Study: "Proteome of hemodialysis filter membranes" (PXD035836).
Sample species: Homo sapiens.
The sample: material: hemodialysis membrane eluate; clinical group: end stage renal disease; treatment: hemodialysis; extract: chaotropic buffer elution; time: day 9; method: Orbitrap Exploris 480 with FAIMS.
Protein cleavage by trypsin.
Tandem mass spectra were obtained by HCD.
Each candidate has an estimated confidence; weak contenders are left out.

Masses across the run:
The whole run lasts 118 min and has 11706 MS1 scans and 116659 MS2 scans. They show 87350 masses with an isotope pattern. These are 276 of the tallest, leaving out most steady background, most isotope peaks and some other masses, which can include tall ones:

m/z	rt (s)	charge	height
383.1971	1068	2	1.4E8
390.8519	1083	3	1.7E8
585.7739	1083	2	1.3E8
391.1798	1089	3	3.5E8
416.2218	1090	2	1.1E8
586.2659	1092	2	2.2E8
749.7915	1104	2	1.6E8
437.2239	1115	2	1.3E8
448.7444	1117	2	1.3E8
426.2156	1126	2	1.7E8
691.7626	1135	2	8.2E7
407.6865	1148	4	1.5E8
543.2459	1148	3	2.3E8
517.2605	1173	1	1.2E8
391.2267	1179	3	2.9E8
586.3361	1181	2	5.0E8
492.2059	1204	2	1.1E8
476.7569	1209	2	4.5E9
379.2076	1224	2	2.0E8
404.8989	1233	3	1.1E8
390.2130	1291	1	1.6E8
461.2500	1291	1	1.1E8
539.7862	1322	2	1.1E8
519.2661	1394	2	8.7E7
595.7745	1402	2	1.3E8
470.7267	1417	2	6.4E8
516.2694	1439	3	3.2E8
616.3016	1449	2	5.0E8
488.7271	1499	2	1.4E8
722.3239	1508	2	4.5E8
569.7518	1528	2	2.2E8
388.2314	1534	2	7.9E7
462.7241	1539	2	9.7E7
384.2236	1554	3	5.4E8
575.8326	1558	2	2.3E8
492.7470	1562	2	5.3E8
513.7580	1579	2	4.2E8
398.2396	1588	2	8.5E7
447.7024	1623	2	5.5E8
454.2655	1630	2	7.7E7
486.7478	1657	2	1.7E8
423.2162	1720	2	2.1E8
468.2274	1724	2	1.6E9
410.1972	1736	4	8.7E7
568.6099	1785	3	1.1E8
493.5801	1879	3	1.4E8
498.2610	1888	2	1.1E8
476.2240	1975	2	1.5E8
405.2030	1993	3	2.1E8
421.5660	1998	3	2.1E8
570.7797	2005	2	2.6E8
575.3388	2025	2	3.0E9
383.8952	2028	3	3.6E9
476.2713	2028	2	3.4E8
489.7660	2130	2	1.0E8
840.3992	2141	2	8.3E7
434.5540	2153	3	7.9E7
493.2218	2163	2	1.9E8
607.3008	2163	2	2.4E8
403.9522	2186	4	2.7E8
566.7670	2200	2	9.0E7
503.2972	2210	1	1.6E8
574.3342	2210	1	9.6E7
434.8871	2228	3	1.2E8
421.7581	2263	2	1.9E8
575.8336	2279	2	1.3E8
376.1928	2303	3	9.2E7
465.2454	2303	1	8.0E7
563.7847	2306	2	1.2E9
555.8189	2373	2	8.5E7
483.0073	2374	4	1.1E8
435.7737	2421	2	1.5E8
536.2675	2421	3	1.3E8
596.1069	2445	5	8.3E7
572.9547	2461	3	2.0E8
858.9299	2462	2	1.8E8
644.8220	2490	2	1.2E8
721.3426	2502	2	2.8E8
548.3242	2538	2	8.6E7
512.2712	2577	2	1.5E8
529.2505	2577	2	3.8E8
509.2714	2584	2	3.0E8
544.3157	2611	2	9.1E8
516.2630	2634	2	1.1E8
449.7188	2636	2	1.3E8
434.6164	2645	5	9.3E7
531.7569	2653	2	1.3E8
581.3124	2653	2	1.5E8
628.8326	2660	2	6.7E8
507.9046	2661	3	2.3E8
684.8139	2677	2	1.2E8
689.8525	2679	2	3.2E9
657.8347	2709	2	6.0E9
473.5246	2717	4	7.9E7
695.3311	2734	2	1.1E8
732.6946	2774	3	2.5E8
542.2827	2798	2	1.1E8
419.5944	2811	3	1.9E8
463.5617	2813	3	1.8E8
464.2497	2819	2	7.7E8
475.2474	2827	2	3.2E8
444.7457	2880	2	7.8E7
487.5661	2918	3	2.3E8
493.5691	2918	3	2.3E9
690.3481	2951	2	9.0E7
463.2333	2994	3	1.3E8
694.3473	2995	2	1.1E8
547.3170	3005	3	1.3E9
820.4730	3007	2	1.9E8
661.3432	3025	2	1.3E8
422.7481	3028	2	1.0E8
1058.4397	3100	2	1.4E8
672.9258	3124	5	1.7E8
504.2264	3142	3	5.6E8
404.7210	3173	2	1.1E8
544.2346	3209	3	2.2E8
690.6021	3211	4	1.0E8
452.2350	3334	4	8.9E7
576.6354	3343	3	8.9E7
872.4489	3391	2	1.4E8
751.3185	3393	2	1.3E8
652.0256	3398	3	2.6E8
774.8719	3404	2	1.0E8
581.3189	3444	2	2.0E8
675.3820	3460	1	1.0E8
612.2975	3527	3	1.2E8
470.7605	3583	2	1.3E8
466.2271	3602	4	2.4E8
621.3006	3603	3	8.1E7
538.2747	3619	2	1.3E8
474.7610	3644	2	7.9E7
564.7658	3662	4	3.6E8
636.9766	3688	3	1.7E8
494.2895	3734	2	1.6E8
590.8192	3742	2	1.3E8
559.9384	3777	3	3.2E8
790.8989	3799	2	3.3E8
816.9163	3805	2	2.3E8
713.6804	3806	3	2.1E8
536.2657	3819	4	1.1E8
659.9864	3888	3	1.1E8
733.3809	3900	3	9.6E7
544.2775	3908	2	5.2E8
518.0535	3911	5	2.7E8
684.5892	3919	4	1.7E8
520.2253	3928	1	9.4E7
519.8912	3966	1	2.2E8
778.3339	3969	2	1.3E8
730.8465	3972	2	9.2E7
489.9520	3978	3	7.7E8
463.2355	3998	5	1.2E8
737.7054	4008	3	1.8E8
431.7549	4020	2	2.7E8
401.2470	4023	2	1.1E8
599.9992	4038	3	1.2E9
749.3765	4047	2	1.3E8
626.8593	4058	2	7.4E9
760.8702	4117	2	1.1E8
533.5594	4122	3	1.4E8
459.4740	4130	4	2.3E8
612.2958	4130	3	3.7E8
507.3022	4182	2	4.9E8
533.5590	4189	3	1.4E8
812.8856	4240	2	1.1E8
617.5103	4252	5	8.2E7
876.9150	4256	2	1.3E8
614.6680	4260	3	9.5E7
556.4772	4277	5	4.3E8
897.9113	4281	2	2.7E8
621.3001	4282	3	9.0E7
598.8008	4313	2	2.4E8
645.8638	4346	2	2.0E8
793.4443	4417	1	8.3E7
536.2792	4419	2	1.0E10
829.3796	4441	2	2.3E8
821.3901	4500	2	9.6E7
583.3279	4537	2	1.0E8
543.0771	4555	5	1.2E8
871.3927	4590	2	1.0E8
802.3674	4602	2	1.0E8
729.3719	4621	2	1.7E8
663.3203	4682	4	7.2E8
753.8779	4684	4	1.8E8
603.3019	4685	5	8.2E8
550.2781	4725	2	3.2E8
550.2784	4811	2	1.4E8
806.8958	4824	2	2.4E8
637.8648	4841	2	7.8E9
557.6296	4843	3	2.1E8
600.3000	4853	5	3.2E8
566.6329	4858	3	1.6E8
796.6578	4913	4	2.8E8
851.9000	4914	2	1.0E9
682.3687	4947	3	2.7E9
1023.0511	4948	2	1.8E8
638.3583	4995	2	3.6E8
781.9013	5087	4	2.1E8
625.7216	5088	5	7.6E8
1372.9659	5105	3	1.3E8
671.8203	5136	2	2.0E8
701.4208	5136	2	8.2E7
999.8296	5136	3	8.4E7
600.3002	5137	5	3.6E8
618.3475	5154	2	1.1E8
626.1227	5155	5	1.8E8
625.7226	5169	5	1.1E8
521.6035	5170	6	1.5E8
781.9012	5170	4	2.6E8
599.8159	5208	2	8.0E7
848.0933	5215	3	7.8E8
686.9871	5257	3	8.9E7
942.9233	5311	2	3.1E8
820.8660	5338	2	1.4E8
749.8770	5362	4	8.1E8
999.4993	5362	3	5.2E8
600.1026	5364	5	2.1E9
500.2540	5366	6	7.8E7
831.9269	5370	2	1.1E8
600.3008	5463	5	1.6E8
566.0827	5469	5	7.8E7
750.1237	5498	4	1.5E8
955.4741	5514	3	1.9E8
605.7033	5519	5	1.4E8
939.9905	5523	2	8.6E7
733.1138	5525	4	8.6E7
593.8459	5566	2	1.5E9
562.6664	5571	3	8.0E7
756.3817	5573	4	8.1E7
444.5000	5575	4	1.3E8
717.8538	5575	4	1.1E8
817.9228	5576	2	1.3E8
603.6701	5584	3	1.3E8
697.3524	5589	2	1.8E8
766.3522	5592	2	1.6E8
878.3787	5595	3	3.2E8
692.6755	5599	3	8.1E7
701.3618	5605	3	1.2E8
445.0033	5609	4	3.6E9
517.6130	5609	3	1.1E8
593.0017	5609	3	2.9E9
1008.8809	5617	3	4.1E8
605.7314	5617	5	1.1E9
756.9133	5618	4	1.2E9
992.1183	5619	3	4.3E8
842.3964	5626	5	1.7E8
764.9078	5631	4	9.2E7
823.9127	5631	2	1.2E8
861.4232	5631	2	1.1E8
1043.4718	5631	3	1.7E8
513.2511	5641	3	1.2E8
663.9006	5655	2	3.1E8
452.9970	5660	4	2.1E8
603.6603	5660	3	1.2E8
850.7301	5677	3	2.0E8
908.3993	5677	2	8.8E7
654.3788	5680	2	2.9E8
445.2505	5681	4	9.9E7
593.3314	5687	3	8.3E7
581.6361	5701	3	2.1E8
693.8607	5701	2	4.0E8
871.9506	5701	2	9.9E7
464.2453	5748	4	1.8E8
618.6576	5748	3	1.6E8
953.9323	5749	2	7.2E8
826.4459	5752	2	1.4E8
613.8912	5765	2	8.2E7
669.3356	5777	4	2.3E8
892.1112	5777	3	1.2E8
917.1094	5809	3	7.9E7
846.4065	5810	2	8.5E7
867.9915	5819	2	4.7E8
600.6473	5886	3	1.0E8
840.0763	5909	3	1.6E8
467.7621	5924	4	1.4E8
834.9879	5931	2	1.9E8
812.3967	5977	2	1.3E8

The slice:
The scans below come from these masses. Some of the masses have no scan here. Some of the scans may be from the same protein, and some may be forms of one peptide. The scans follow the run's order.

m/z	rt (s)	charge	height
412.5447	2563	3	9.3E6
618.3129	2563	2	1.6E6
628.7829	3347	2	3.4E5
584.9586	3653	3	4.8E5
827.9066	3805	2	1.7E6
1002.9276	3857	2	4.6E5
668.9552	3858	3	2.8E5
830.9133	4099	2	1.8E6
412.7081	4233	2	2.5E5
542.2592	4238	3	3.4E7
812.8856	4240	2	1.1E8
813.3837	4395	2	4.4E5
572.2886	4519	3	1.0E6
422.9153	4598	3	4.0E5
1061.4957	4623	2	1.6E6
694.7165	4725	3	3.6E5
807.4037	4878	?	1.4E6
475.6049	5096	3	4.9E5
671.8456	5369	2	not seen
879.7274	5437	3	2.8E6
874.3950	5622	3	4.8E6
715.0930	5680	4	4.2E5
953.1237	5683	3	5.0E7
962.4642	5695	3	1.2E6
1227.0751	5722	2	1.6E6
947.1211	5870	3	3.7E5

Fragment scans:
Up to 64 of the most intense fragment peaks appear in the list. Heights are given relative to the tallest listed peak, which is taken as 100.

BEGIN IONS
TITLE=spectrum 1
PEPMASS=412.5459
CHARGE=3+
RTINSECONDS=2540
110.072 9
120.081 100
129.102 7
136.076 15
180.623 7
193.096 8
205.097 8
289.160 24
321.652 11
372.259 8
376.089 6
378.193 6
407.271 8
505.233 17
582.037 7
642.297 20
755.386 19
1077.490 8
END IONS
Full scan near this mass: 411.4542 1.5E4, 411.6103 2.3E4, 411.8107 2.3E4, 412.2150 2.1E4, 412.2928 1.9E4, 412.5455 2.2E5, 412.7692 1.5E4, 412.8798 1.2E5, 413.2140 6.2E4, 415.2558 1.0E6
Fragment matches: 110.072 immonium H, 120.081 immonium F, 136.076 immonium Y, 205.097 b2, 289.160 y2, 321.652 y5^2, 378.193 y6^2, 505.233 y4, 642.297 y5, 755.386 y6
Potential peptides:
#1 FGYILHTDNR, 0.99

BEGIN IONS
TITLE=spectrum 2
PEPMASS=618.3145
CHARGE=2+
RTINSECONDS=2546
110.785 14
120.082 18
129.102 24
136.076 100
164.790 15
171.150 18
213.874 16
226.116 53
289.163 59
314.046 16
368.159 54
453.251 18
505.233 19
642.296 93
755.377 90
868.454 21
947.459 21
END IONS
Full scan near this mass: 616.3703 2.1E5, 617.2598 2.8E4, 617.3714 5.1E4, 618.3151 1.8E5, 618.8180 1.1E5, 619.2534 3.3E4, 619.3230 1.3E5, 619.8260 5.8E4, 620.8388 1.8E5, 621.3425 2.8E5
The same neutral mass as scan 1, in a different charge state and at about the same time. Recurring here: that scan's y2, y4, y5 and y6.
Fragment matches: 120.082 immonium F, 136.076 immonium Y, 289.163 y2, 368.159 b3, 505.233 y4, 642.296 y5, 755.377 y6, 868.454 y7, 947.459 b8
Potential peptides:
#1 FGYILHTDNR, 0.99

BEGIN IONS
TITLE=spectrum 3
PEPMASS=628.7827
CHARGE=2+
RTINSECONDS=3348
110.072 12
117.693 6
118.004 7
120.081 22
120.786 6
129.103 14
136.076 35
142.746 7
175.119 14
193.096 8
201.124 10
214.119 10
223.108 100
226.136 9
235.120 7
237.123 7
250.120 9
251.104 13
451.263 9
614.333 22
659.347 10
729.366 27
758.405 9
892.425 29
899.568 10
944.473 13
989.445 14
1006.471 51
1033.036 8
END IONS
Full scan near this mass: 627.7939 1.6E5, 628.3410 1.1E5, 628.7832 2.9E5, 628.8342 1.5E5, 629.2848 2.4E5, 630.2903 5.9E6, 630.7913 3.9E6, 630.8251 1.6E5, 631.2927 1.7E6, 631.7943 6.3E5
Fragment matches: 136.076 immonium Y, 175.119 y1, 223.108 a2, 251.104 b2, 451.263 y3, 614.333 y4, 729.366 y5, 892.425 y6, 989.445 y7-NH3, 1006.471 y7
Potential peptides:
#1 SYNYDYYIR, 0.99

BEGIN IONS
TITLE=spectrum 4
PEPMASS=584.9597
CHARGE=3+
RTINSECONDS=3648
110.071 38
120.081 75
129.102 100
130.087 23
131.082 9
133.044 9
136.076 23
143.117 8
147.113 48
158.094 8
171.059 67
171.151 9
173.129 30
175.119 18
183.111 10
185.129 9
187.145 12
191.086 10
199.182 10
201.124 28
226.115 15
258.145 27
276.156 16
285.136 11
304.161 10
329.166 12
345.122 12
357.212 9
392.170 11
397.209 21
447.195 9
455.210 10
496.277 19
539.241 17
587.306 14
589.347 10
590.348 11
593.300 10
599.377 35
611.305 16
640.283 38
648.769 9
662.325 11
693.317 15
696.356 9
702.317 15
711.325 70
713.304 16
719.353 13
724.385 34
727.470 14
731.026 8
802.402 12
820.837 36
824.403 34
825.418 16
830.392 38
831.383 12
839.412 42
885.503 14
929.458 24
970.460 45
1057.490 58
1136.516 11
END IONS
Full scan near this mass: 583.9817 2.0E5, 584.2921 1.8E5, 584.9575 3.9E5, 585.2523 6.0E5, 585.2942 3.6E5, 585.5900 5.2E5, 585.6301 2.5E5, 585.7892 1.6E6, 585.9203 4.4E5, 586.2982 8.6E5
Fragment matches: 120.081 immonium F, 133.044 immonium C(cam), 158.094 y1-NH3, 175.119 y1, 357.212 b3, 392.170 y3, 539.241 y4, 587.306 b5, 640.283 y5, 693.317 y6-H2O, 702.317 b6, 711.325 y6, 824.403 y7, 830.392 b7, 929.458 b8
Potential peptides:
#1 KVETEDQVLATFC(cam)GR, 0.99

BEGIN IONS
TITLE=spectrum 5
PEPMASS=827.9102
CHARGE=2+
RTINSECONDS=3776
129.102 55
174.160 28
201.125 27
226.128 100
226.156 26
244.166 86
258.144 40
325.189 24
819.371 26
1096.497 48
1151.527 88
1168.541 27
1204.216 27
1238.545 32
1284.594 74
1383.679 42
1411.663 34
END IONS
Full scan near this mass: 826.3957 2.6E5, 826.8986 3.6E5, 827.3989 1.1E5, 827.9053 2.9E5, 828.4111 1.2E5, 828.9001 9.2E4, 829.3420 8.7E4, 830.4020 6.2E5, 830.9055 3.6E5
Fragment matches: 129.102 y1-H2O, 226.156 y2-H2O, 244.166 y2, 258.144 b3, 1096.497 y9, 1151.527 b11, 1284.594 y11, 1411.663 b13
Potential peptides:
#1 TGVITSPDFPNPYPK with a sodium ion in place of a proton (+21.982 Da); the site is not settled, 0.40

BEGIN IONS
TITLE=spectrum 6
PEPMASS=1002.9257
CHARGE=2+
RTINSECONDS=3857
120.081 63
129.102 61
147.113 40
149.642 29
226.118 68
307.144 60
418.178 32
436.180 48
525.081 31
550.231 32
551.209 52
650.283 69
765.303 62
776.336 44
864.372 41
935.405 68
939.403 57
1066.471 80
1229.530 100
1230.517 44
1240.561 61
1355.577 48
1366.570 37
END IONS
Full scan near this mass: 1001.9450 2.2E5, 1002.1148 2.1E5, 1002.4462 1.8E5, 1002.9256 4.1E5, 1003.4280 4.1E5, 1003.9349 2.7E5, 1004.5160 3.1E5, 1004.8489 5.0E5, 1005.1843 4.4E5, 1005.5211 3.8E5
Fragment matches: 120.081 immonium F, 129.102 y1-H2O, 147.113 y1, 307.144 y2, 418.178 y3-H2O, 436.180 y3, 550.231 b5-H2O, 551.209 y4, 650.283 y5, 765.303 y6, 776.336 b7, 864.372 y7, 935.405 y8, 939.403 b8, 1066.471 y9, 1229.530 y10, 1240.561 b11, 1355.577 b12, 1366.570 y11
Potential peptides:
#1 FTGFDAHYMAVDVDEC(cam)K, 0.99

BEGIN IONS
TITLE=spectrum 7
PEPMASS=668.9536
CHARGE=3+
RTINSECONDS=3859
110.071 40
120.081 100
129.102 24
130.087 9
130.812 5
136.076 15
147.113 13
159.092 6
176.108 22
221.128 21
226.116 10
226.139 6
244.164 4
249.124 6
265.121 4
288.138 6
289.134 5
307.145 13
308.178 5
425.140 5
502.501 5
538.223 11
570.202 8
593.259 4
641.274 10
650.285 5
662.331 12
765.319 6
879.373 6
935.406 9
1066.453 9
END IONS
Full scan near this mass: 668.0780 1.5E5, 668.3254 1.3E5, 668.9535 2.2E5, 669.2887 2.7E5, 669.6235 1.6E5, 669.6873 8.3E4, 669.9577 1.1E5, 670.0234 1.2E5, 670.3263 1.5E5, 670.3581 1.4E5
The same neutral mass as scan 6, in a different charge state and at about the same time. The peaks in common include scan 6's y1, y2, y5, y6, y8 and y9.
Fragment matches: 110.071 immonium H, 120.081 immonium F, 129.102 y1-H2O, 130.087 y1-NH3, 136.076 immonium Y, 147.113 y1, 221.128 a2, 249.124 b2, 288.138 b3-H2O, 289.134 y2-H2O, 307.145 y2, 650.285 y5, 765.319 y6, 935.406 y8, 1066.453 y9
Potential peptides:
#1 FTGFDAHYMAVDVDEC(cam)K, 0.90

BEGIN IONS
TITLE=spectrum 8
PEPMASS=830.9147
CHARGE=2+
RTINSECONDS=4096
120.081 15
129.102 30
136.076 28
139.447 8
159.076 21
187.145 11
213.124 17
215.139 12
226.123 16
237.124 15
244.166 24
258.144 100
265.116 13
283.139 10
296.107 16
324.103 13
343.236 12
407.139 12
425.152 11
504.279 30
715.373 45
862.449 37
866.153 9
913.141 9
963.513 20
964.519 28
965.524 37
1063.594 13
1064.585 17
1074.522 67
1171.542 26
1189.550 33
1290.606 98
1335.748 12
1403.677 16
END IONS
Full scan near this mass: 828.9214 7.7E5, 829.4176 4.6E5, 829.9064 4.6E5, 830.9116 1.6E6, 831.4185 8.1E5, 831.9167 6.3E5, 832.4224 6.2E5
Fragment matches: 120.081 immonium F, 129.102 y1-H2O, 136.076 immonium Y, 159.076 b2, 187.145 int(IT-CO), 215.139 int(IT), 244.166 y2, 258.144 b3, 504.279 y4, 715.373 y6, 862.449 y7, 1074.522 y9, 1171.542 y10-H2O, 1189.550 y10, 1290.606 y11, 1403.677 y12
Potential peptides:
#1 TGVITS(fo)PDFPNPYPK, 0.90

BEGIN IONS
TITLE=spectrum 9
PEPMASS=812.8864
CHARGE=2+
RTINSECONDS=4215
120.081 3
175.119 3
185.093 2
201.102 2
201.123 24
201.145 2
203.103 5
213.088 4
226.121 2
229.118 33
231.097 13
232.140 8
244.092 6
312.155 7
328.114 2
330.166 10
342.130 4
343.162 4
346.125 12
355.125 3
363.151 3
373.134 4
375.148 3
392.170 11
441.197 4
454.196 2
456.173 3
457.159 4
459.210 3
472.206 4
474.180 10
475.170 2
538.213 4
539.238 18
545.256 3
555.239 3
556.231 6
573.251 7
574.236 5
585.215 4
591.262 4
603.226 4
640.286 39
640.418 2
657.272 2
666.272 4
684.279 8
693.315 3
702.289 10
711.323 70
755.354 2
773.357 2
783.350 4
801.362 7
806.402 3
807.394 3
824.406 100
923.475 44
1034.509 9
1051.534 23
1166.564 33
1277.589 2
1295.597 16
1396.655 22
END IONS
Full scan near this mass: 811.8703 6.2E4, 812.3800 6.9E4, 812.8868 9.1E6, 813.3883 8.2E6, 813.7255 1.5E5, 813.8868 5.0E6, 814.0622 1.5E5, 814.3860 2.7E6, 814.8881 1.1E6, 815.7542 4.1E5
Relative to scan 4, this peptide measures about 128.10 Da lighter. Shared peaks include scan 4's y1, y3, y4, y5, y6 and y7. Moved by the same mass: that scan's b3 to 229.118 (b2 here), b5 to 459.210 (b4 here), b7 to 702.289 (b6 here), b8 to 801.362 (b7 here).
Fragment matches: 120.081 immonium F, 175.119 y1, 201.123 a2, 203.103 int(ET-CO), 213.088 int(ET-H2O), 229.118 b2, 231.097 int(ET), 232.140 y2, 244.092 int(DQ), 312.155 b3-H2O, 328.114 int(TED-H2O), 330.166 b3, 343.162 int(DQV), 346.125 int(TED), 355.125 int(EDQ-H2O), 373.134 int(EDQ), 375.148 y3-NH3, 392.170 y3, 441.197 b4-H2O, 459.210 b4, 472.206 int(EDQV), 474.180 int(TEDQ), 475.170 int(ETED), 539.238 y4, 574.236 b5, 640.286 y5, 684.279 b6-H2O, 693.315 y6-H2O, 702.289 b6, 711.323 y6, 783.350 b7-H2O, 801.362 b7, 806.402 y7-H2O, 824.406 y7, 923.475 y8, 1034.509 y9-NH3, 1051.534 y9, 1166.564 y10, 1277.589 y11-H2O, 1295.597 y11, 1396.655 y12
Potential peptides:
#1 VETEDQVLATFC(cam)GR, 0.99

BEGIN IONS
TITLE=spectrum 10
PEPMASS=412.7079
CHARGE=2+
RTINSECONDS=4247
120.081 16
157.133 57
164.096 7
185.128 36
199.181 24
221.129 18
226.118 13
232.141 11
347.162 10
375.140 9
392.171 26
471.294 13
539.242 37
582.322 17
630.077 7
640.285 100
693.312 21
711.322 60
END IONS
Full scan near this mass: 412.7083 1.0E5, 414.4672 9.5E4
Relative to scan 9, the neutral mass is about 800.36 Da lighter. Recurring here: scan 9's y2, y3, y4, y5 and y6.
Fragment matches: 120.081 immonium F, 157.133 a2, 185.128 b2, 232.141 y2, 347.162 y6-H2O^2, 375.140 y3-NH3, 392.171 y3, 539.242 y4, 640.285 y5, 693.312 y6-H2O, 711.322 y6
Potential peptides:
#1 LATFC(cam)GR, 0.99

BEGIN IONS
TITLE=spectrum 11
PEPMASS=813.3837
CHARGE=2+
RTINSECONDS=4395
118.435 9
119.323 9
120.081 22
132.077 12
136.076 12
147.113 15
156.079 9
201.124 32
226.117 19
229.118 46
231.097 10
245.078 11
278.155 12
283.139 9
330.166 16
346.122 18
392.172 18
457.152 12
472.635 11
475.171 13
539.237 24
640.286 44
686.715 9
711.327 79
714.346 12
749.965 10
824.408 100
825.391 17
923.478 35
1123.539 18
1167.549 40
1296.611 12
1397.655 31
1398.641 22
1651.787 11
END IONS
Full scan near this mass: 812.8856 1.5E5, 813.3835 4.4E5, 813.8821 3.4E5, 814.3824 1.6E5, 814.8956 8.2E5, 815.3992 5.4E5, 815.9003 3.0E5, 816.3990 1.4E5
Compared with scan 9, the neutral mass is about 0.99 Da heavier. Recurring here: that scan's b2, b3, y3, y4, y5, y6, y7 and y8. Moved by the same mass: scan 9's y10 to 1167.549, y12 to 1397.655.
Fragment matches: 120.081 immonium F, 201.124 a2, 229.118 b2, 231.097 int(ET), 245.078 int(ED), 330.166 b3, 346.122 int(TED), 392.172 y3, 475.171 int(ETED), 539.237 y4, 640.286 y5, 711.327 y6, 824.408 y7, 923.478 y8, 1167.549 y10, 1397.655 y12
Potential peptides:
#1 VETEDQ(deam)VLATFC(cam)GR, 0.95

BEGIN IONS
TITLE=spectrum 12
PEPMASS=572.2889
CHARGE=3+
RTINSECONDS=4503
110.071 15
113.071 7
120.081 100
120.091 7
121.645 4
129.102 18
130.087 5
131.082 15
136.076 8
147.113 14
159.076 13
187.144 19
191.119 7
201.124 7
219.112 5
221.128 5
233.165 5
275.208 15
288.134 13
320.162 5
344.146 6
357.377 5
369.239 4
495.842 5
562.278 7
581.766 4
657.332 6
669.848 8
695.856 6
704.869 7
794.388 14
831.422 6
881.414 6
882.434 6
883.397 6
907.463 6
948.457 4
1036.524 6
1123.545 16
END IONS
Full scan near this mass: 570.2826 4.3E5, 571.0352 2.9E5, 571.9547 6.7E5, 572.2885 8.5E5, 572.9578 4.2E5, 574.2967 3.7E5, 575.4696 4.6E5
Fragment matches: no ion series assigned
Potential peptides: unknown

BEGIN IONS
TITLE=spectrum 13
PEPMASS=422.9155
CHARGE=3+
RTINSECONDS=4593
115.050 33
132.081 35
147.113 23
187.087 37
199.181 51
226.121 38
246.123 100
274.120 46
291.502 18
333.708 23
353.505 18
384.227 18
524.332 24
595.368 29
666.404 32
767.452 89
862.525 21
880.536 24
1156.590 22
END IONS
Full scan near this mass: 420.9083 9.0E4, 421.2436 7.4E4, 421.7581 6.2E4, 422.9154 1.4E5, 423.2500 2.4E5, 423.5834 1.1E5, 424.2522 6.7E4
Fragment matches: 246.123 a2, 274.120 b2, 333.708 y6^2, 384.227 y7^2, 524.332 y4, 595.368 y5, 666.404 y6, 767.452 y7, 862.525 y8-H2O, 880.536 y8
Potential peptides:
#1 SWILTAAHVLR, 0.99

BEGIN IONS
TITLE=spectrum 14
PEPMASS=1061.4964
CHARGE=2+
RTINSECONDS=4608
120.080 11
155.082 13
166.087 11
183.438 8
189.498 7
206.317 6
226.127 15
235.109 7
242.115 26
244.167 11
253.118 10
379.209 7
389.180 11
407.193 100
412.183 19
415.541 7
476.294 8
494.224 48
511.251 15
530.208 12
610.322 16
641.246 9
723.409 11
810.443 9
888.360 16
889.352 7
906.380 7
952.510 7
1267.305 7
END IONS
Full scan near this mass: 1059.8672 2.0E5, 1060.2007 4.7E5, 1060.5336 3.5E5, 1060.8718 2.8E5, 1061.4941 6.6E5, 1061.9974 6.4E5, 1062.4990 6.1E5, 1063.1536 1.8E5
Fragment matches: 120.080 immonium F, 155.082 int(PG), 166.087 y1, 235.109 y2-H2O, 242.115 int(SPG), 253.118 y2, 389.180 y4-H2O, 407.193 y4, 412.183 int(PGQE), 494.224 y5, 511.251 int(PGQEV), 530.208 b5-H2O, 610.322 int(PGQEVV), 888.360 b8-H2O, 889.352 b8-NH3
Potential peptides:
#1 ETTDTEQTPGQEVVLSPGSF, 0.90

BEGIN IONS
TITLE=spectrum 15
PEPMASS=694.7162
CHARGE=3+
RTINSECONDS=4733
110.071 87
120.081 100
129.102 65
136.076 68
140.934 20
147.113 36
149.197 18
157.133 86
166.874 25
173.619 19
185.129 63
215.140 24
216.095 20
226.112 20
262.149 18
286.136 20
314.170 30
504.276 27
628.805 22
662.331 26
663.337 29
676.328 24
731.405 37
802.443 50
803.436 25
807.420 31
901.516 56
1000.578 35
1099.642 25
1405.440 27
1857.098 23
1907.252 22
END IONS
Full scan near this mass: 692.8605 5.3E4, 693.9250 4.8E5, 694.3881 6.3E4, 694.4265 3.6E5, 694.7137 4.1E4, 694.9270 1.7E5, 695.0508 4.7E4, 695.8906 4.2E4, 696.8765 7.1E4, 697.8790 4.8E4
Fragment matches: 110.071 immonium H, 136.076 immonium Y, 157.133 a2, 185.129 b2, 262.149 y2, 314.170 b3, 504.276 y4, 731.405 y6, 802.443 y7, 901.516 y8, 1000.578 y9, 1099.642 y10
Potential peptides:
#1 ALEIYQHQVVVANILESR, 0.99

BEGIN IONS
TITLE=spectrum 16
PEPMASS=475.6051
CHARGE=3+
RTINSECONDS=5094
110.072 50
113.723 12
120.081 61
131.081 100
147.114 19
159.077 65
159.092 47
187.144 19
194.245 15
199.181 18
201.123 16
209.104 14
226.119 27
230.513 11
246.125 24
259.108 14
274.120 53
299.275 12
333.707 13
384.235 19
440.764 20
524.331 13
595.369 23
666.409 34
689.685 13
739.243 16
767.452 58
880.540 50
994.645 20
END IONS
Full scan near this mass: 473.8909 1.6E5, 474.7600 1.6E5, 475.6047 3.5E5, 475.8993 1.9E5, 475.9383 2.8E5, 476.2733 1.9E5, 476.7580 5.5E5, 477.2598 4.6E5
Compared with scan 13, this peptide measures about 158.07 Da heavier. The peaks in common include scan 13's y4, y5, y6, y6^2, y7, y7^2 and y8.
Fragment matches: 110.072 immonium H, 131.081 a2, 159.077 b2, 159.092 immonium W, 209.104 int(AH), 246.125 int(SW-CO), 274.120 int(SW), 333.707 y6^2, 384.235 y7^2, 524.331 y4, 595.369 y5, 666.409 y6, 767.452 y7, 880.540 y8
Potential peptides:
#1 SASWILTAAHVLR, 0.99

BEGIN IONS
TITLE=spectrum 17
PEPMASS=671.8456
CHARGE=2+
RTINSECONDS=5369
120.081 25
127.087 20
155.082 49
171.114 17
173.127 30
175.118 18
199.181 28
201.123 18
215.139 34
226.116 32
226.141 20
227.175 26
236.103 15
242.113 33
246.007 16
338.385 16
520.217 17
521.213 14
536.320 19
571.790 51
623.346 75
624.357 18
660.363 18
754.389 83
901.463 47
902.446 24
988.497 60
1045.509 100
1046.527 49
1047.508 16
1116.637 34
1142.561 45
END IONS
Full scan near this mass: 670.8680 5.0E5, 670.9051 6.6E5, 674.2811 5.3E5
Fragment matches: 120.081 immonium F, 127.087 int(PG-CO), 155.082 int(PG), 173.127 a2, 175.118 y1, 201.123 b2, 215.139 int(IT), 242.113 int(SPG), 536.320 y4, 571.790 y10^2, 623.346 y5, 754.389 y6, 901.463 y7, 902.446 b9-H2O, 988.497 y8, 1045.509 y9, 1142.561 y10
Potential peptides:
#1 LSPGSFMSITFR, 0.99

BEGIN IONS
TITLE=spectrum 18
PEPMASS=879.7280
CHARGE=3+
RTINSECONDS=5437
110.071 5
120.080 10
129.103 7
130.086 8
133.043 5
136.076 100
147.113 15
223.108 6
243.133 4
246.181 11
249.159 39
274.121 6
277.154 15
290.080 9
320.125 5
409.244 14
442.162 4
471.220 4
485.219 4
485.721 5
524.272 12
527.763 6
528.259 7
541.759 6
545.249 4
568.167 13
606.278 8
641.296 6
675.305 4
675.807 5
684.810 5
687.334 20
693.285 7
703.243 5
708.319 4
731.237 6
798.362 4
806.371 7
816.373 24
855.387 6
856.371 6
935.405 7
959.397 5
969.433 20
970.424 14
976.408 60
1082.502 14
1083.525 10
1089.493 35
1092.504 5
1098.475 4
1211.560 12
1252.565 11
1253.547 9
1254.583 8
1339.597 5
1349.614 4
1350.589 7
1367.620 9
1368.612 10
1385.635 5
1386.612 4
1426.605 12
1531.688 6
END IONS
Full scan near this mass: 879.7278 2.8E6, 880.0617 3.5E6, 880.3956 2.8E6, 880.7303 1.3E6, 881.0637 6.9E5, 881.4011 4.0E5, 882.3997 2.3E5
Fragment matches: 110.071 immonium H, 120.080 immonium F, 129.103 y1-H2O, 130.086 y1-NH3, 133.043 immonium C(cam), 136.076 immonium Y, 147.113 y1, 243.133 int(LE), 246.181 y2, 249.159 a2, 274.121 int(LC(cam)), 277.154 b2, 290.080 int(C(cam)E), 409.244 y3, 442.162 int(YDY), 485.219 b7^2, 485.721 b7^2 M+1, 524.272 y4, 541.759 b8^2, 545.249 y8^2, 568.167 int(C(cam)EYD), 606.278 b9^2, 684.810 b11-NH3^2, 687.334 y5, 708.319 b5, 798.362 y6-H2O, 816.373 y6, 855.387 b6, 969.433 b7, 976.408 y7, 1082.502 b8, 1089.493 y8, 1098.475 y17-H2O^2, 1211.560 b9, 1252.565 y9, 1253.547 y19-H2O^2, 1339.597 y10, 1367.620 b11-H2O, 1368.612 b11-H2O M+1, 1385.635 b11, 1426.605 y11
Potential peptides:
#1 LYFM(ox)HFNLESSYLC(cam)EYDYVK, 0.99

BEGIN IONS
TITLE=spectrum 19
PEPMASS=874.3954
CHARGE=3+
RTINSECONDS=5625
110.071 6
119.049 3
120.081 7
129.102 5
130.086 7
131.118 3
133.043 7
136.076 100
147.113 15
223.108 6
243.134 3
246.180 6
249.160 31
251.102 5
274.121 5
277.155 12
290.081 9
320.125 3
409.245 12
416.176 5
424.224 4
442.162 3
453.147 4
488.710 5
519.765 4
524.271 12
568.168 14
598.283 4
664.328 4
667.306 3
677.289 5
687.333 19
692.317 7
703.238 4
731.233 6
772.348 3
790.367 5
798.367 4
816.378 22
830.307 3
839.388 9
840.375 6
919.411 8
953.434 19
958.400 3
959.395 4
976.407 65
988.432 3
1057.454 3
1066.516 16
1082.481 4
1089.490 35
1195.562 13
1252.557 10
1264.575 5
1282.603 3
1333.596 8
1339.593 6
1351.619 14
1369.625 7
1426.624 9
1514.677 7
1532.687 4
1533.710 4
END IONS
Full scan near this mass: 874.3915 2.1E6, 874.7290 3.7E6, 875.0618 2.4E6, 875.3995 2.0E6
Against scan 18, the neutral mass is about 16.00 Da lighter. Recurring here: scan 18's y4, y5, y6, y7, y8, y9, y10 and y11. Shifted by that mass: that scan's b5 to 692.317, b6 to 839.388, b7 to 953.434, b8 to 1066.516, b9 to 1195.562.
Fragment matches: 110.071 immonium H, 120.081 immonium F, 129.102 y1-H2O, 130.086 y1-NH3, 133.043 immonium C(cam), 136.076 immonium Y, 147.113 y1, 223.108 int(SY-CO), 243.134 int(LE), 246.180 y2, 249.160 a2, 251.102 int(SY), 274.121 int(LC(cam)), 277.155 b2, 290.081 int(C(cam)E), 409.245 y3, 416.176 int(FMH), 424.224 b3, 442.162 int(YDY), 453.147 int(C(cam)EY), 488.710 y7^2, 524.271 y4, 568.168 int(C(cam)EYD), 598.283 b9^2, 664.328 a5, 687.333 y5, 692.317 b5, 798.367 y6-H2O, 816.378 y6, 839.388 b6, 953.434 b7, 958.400 y7-H2O, 976.407 y7, 1066.516 b8, 1089.490 y8, 1195.562 b9, 1252.557 y9, 1264.575 b10-H2O, 1282.603 b10, 1339.593 y10, 1351.619 b11-H2O, 1369.625 b11, 1426.624 y11, 1514.677 b12-H2O, 1532.687 b12
Potential peptides:
#1 LYFMHFNLESSYLC(cam)EYDYVK, 0.99

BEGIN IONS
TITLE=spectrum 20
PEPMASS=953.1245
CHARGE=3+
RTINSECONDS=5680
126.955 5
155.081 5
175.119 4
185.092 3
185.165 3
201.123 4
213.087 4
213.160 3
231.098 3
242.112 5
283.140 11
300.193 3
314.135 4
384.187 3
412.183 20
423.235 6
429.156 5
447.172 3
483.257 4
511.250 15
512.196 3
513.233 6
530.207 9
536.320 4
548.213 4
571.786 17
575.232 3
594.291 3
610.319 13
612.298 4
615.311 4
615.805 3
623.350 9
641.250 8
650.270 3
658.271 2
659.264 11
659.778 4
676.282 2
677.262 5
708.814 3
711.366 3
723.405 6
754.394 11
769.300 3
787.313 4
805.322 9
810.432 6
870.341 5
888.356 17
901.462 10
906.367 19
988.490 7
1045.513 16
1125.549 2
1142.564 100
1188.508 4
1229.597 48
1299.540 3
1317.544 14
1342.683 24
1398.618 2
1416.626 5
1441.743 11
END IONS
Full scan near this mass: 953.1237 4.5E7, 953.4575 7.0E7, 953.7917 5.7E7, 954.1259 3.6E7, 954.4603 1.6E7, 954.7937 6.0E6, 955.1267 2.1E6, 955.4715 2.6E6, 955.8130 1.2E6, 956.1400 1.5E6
Compared with scan 14, this peptide measures about 735.37 Da heavier. Moved by the same mass: that scan's y1 to 901.462 (y7 here), y2 to 988.490 (y8 here), y4 to 1142.564 (y10 here), y5 to 1229.597 (y11 here).
Fragment matches: 155.081 int(PG), 175.119 y1, 185.092 int(SP), 185.165 int(VL-CO), 201.123 int(LS), 213.087 b2-H2O, 213.160 int(VL), 231.098 b2, 242.112 int(SPG), 283.140 int(PGQ), 300.193 int(VLS), 314.135 b3-H2O, 384.187 int(QTPG), 412.183 int(PGQE), 423.235 y3, 447.172 b4, 511.250 int(PGQEV), 530.207 b5-H2O, 536.320 y4, 571.786 y10^2, 610.319 int(PGQEVV), 623.350 y5, 677.262 b6, 754.394 y6, 787.313 b7-H2O, 805.322 b7, 888.356 b8-H2O, 901.462 y7, 906.367 b8, 988.490 y8, 1045.513 y9, 1125.549 y10-NH3, 1142.564 y10, 1188.508 b11, 1229.597 y11, 1299.540 b12-H2O, 1317.544 b12, 1342.683 y12, 1441.743 y13
Potential peptides:
#1 ETTDTEQTPGQEVVLSPGSFMSITFR, 0.99

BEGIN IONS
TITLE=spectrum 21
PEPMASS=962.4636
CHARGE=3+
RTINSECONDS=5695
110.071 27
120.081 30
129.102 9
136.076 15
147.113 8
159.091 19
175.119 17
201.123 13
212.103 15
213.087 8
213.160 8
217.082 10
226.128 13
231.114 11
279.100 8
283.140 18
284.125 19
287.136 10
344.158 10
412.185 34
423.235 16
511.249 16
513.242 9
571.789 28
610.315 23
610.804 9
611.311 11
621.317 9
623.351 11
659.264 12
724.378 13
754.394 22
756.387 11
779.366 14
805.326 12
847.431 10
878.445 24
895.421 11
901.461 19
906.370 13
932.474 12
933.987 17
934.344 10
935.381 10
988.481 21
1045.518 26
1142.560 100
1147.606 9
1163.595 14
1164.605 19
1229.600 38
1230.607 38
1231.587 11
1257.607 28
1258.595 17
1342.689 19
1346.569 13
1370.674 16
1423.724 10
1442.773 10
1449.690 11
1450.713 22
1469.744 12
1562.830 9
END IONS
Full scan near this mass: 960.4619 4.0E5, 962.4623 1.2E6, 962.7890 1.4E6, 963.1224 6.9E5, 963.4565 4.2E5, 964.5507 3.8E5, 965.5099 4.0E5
Compared with scan 20, this peptide measures about 28.02 Da heavier. Recurring here: that scan's y3, y5, y6, y7, y8, y9, y10 and y10^2. Shifted by that mass: scan 20's y11 to 1257.607, y12 to 1370.674, y13 to 1469.744.
Fragment matches: 120.081 immonium F, 175.119 y1, 213.087 b2-H2O, 283.140 int(PGQ), 412.185 int(PGQE), 423.235 y3, 511.249 int(PGQEV), 571.789 y10^2, 623.351 y5, 754.394 y6, 805.326 b7, 901.461 y7, 906.370 b8, 988.481 y8, 1045.518 y9, 1142.560 y10, 1257.607 y11, 1370.674 y12, 1469.744 y13
Potential peptides:
#1 ETTDTEQTPGQEVVLS(fo)PGSFMSITFR, 0.55

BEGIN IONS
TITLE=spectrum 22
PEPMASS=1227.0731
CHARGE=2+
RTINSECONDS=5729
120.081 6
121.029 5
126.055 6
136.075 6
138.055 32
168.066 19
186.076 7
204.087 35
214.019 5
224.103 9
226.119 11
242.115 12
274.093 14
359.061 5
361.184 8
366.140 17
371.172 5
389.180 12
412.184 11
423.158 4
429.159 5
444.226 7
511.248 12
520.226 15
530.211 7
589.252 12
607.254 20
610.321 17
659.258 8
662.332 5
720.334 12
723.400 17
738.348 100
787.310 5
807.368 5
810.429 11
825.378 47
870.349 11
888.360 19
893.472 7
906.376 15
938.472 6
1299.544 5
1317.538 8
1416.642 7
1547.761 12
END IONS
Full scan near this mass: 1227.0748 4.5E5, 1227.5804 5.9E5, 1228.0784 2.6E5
Compared with scan 20, the neutral mass is about 404.22 Da lighter. The peaks in common include scan 20's b8 and b12. Moved by the same mass: scan 20's y10 to 738.348 (y7 here), y11 to 825.378 (y8 here), y12 to 938.472 (y9 here).
Fragment matches: 120.081 immonium F, 224.103 int(SPG-H2O), 242.115 int(SPG), 389.180 int(PGSF), 412.184 int(PGQE), 429.159 b4-H2O, 511.248 int(PGQEV), 530.211 b5-H2O, 607.254 int(PGSFMS), 610.321 int(PGQEVV), 659.258 b6-H2O, 720.334 y7-H2O, 738.348 y7, 787.310 b7-H2O, 807.368 y8-H2O, 825.378 y8, 888.360 b8-H2O, 906.376 b8, 938.472 y9, 1299.544 b12-H2O, 1317.538 b12, 1547.761 y15
Potential peptides:
#1 ETTDTEQTPGQEVVLSPGSFMSI, 0.60

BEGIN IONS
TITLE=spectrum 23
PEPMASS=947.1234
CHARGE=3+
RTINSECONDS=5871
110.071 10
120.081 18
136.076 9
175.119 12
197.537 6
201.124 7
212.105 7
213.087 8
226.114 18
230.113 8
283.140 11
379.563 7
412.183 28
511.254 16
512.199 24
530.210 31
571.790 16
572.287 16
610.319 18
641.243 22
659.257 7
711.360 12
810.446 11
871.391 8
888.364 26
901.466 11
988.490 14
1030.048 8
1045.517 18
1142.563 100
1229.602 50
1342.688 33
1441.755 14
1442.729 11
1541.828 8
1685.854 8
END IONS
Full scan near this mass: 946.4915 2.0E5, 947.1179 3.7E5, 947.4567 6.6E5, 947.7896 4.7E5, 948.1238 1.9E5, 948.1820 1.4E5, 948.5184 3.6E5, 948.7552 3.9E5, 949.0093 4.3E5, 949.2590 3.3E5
Fragment matches: 120.081 immonium F, 175.119 y1, 201.124 int(LS), 212.105 int(QT-H2O), 213.087 b2, 230.113 int(QT), 283.140 int(PGQ), 412.183 int(PGQE), 511.254 int(PGQEV), 512.199 b5-H2O, 530.210 b5, 571.790 y10^2, 572.287 y10^2 M+1, 610.319 int(PGQEVV), 641.243 b6-H2O, 659.257 b6, 888.364 b8, 901.466 y7, 988.490 y8, 1045.517 y9, 1142.563 y10, 1229.602 y11, 1342.688 y12, 1441.755 y13
Potential peptides:
#1 (pyro)-ETTDTEQTPGQEVVLSPGSFMSITFR, 0.40

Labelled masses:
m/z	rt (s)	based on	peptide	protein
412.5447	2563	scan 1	FGYILHTDNR	MASP1
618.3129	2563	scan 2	FGYILHTDNR	MASP1
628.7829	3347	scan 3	SYNYDYYIR	DPT
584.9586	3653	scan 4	KVETEDQVLATFC(cam)GR	MASP1
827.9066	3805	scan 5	TGVITSPDFPNPYPK with a sodium ion in place of a proton (+21.982 Da); the site is not settled (only a guess)	MASP1, if the peptide is right
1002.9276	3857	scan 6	FTGFDAHYMAVDVDEC(cam)K	MASP1
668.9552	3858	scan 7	FTGFDAHYMAVDVDEC(cam)K	MASP1
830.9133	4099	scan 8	TGVITS(fo)PDFPNPYPK	MASP1
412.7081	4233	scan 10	LATFC(cam)GR	MASP1
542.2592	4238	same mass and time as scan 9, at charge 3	VETEDQVLATFC(cam)GR	MASP1
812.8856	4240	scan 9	VETEDQVLATFC(cam)GR	MASP1
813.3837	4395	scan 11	VETEDQ(deam)VLATFC(cam)GR	MASP1
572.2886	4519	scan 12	unlabelled	-
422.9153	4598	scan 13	SWILTAAHVLR	a variant or close relative of MASP1
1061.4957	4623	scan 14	ETTDTEQTPGQEVVLSPGSF	MASP1
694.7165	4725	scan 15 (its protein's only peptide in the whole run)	ALEIYQHQVVVANILESR	PPCS (rests on one peptide)
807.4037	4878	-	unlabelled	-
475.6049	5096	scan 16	SASWILTAAHVLR	a variant or close relative of MASP1
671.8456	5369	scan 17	LSPGSFMSITFR	MASP1
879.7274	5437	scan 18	LYFM(ox)HFNLESSYLC(cam)EYDYVK	MASP1
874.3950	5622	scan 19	LYFMHFNLESSYLC(cam)EYDYVK	MASP1
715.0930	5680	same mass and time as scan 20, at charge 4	ETTDTEQTPGQEVVLSPGSFMSITFR	MASP1
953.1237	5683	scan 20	ETTDTEQTPGQEVVLSPGSFMSITFR	MASP1
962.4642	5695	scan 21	ETTDTEQTPGQEVVLS(fo)PGSFMSITFR (uncertain)	MASP1, if the peptide is right
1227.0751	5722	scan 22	ETTDTEQTPGQEVVLSPGSFMSI (uncertain)	MASP1, if the peptide is right
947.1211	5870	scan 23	(pyro)-ETTDTEQTPGQEVVLSPGSFMSITFR (only a guess)	MASP1, if the peptide is right

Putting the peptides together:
- Scans 1, 2, 4, 6, 7, 8, 9, 10, 11, 13, 14, 16, 17, 18, 19 and 20: 12 peptides of Mannan-binding lectin serine protease 1 (MASP1, P48740) or of its close relatives. Scans 5, 21, 22 and 23 may belong here too.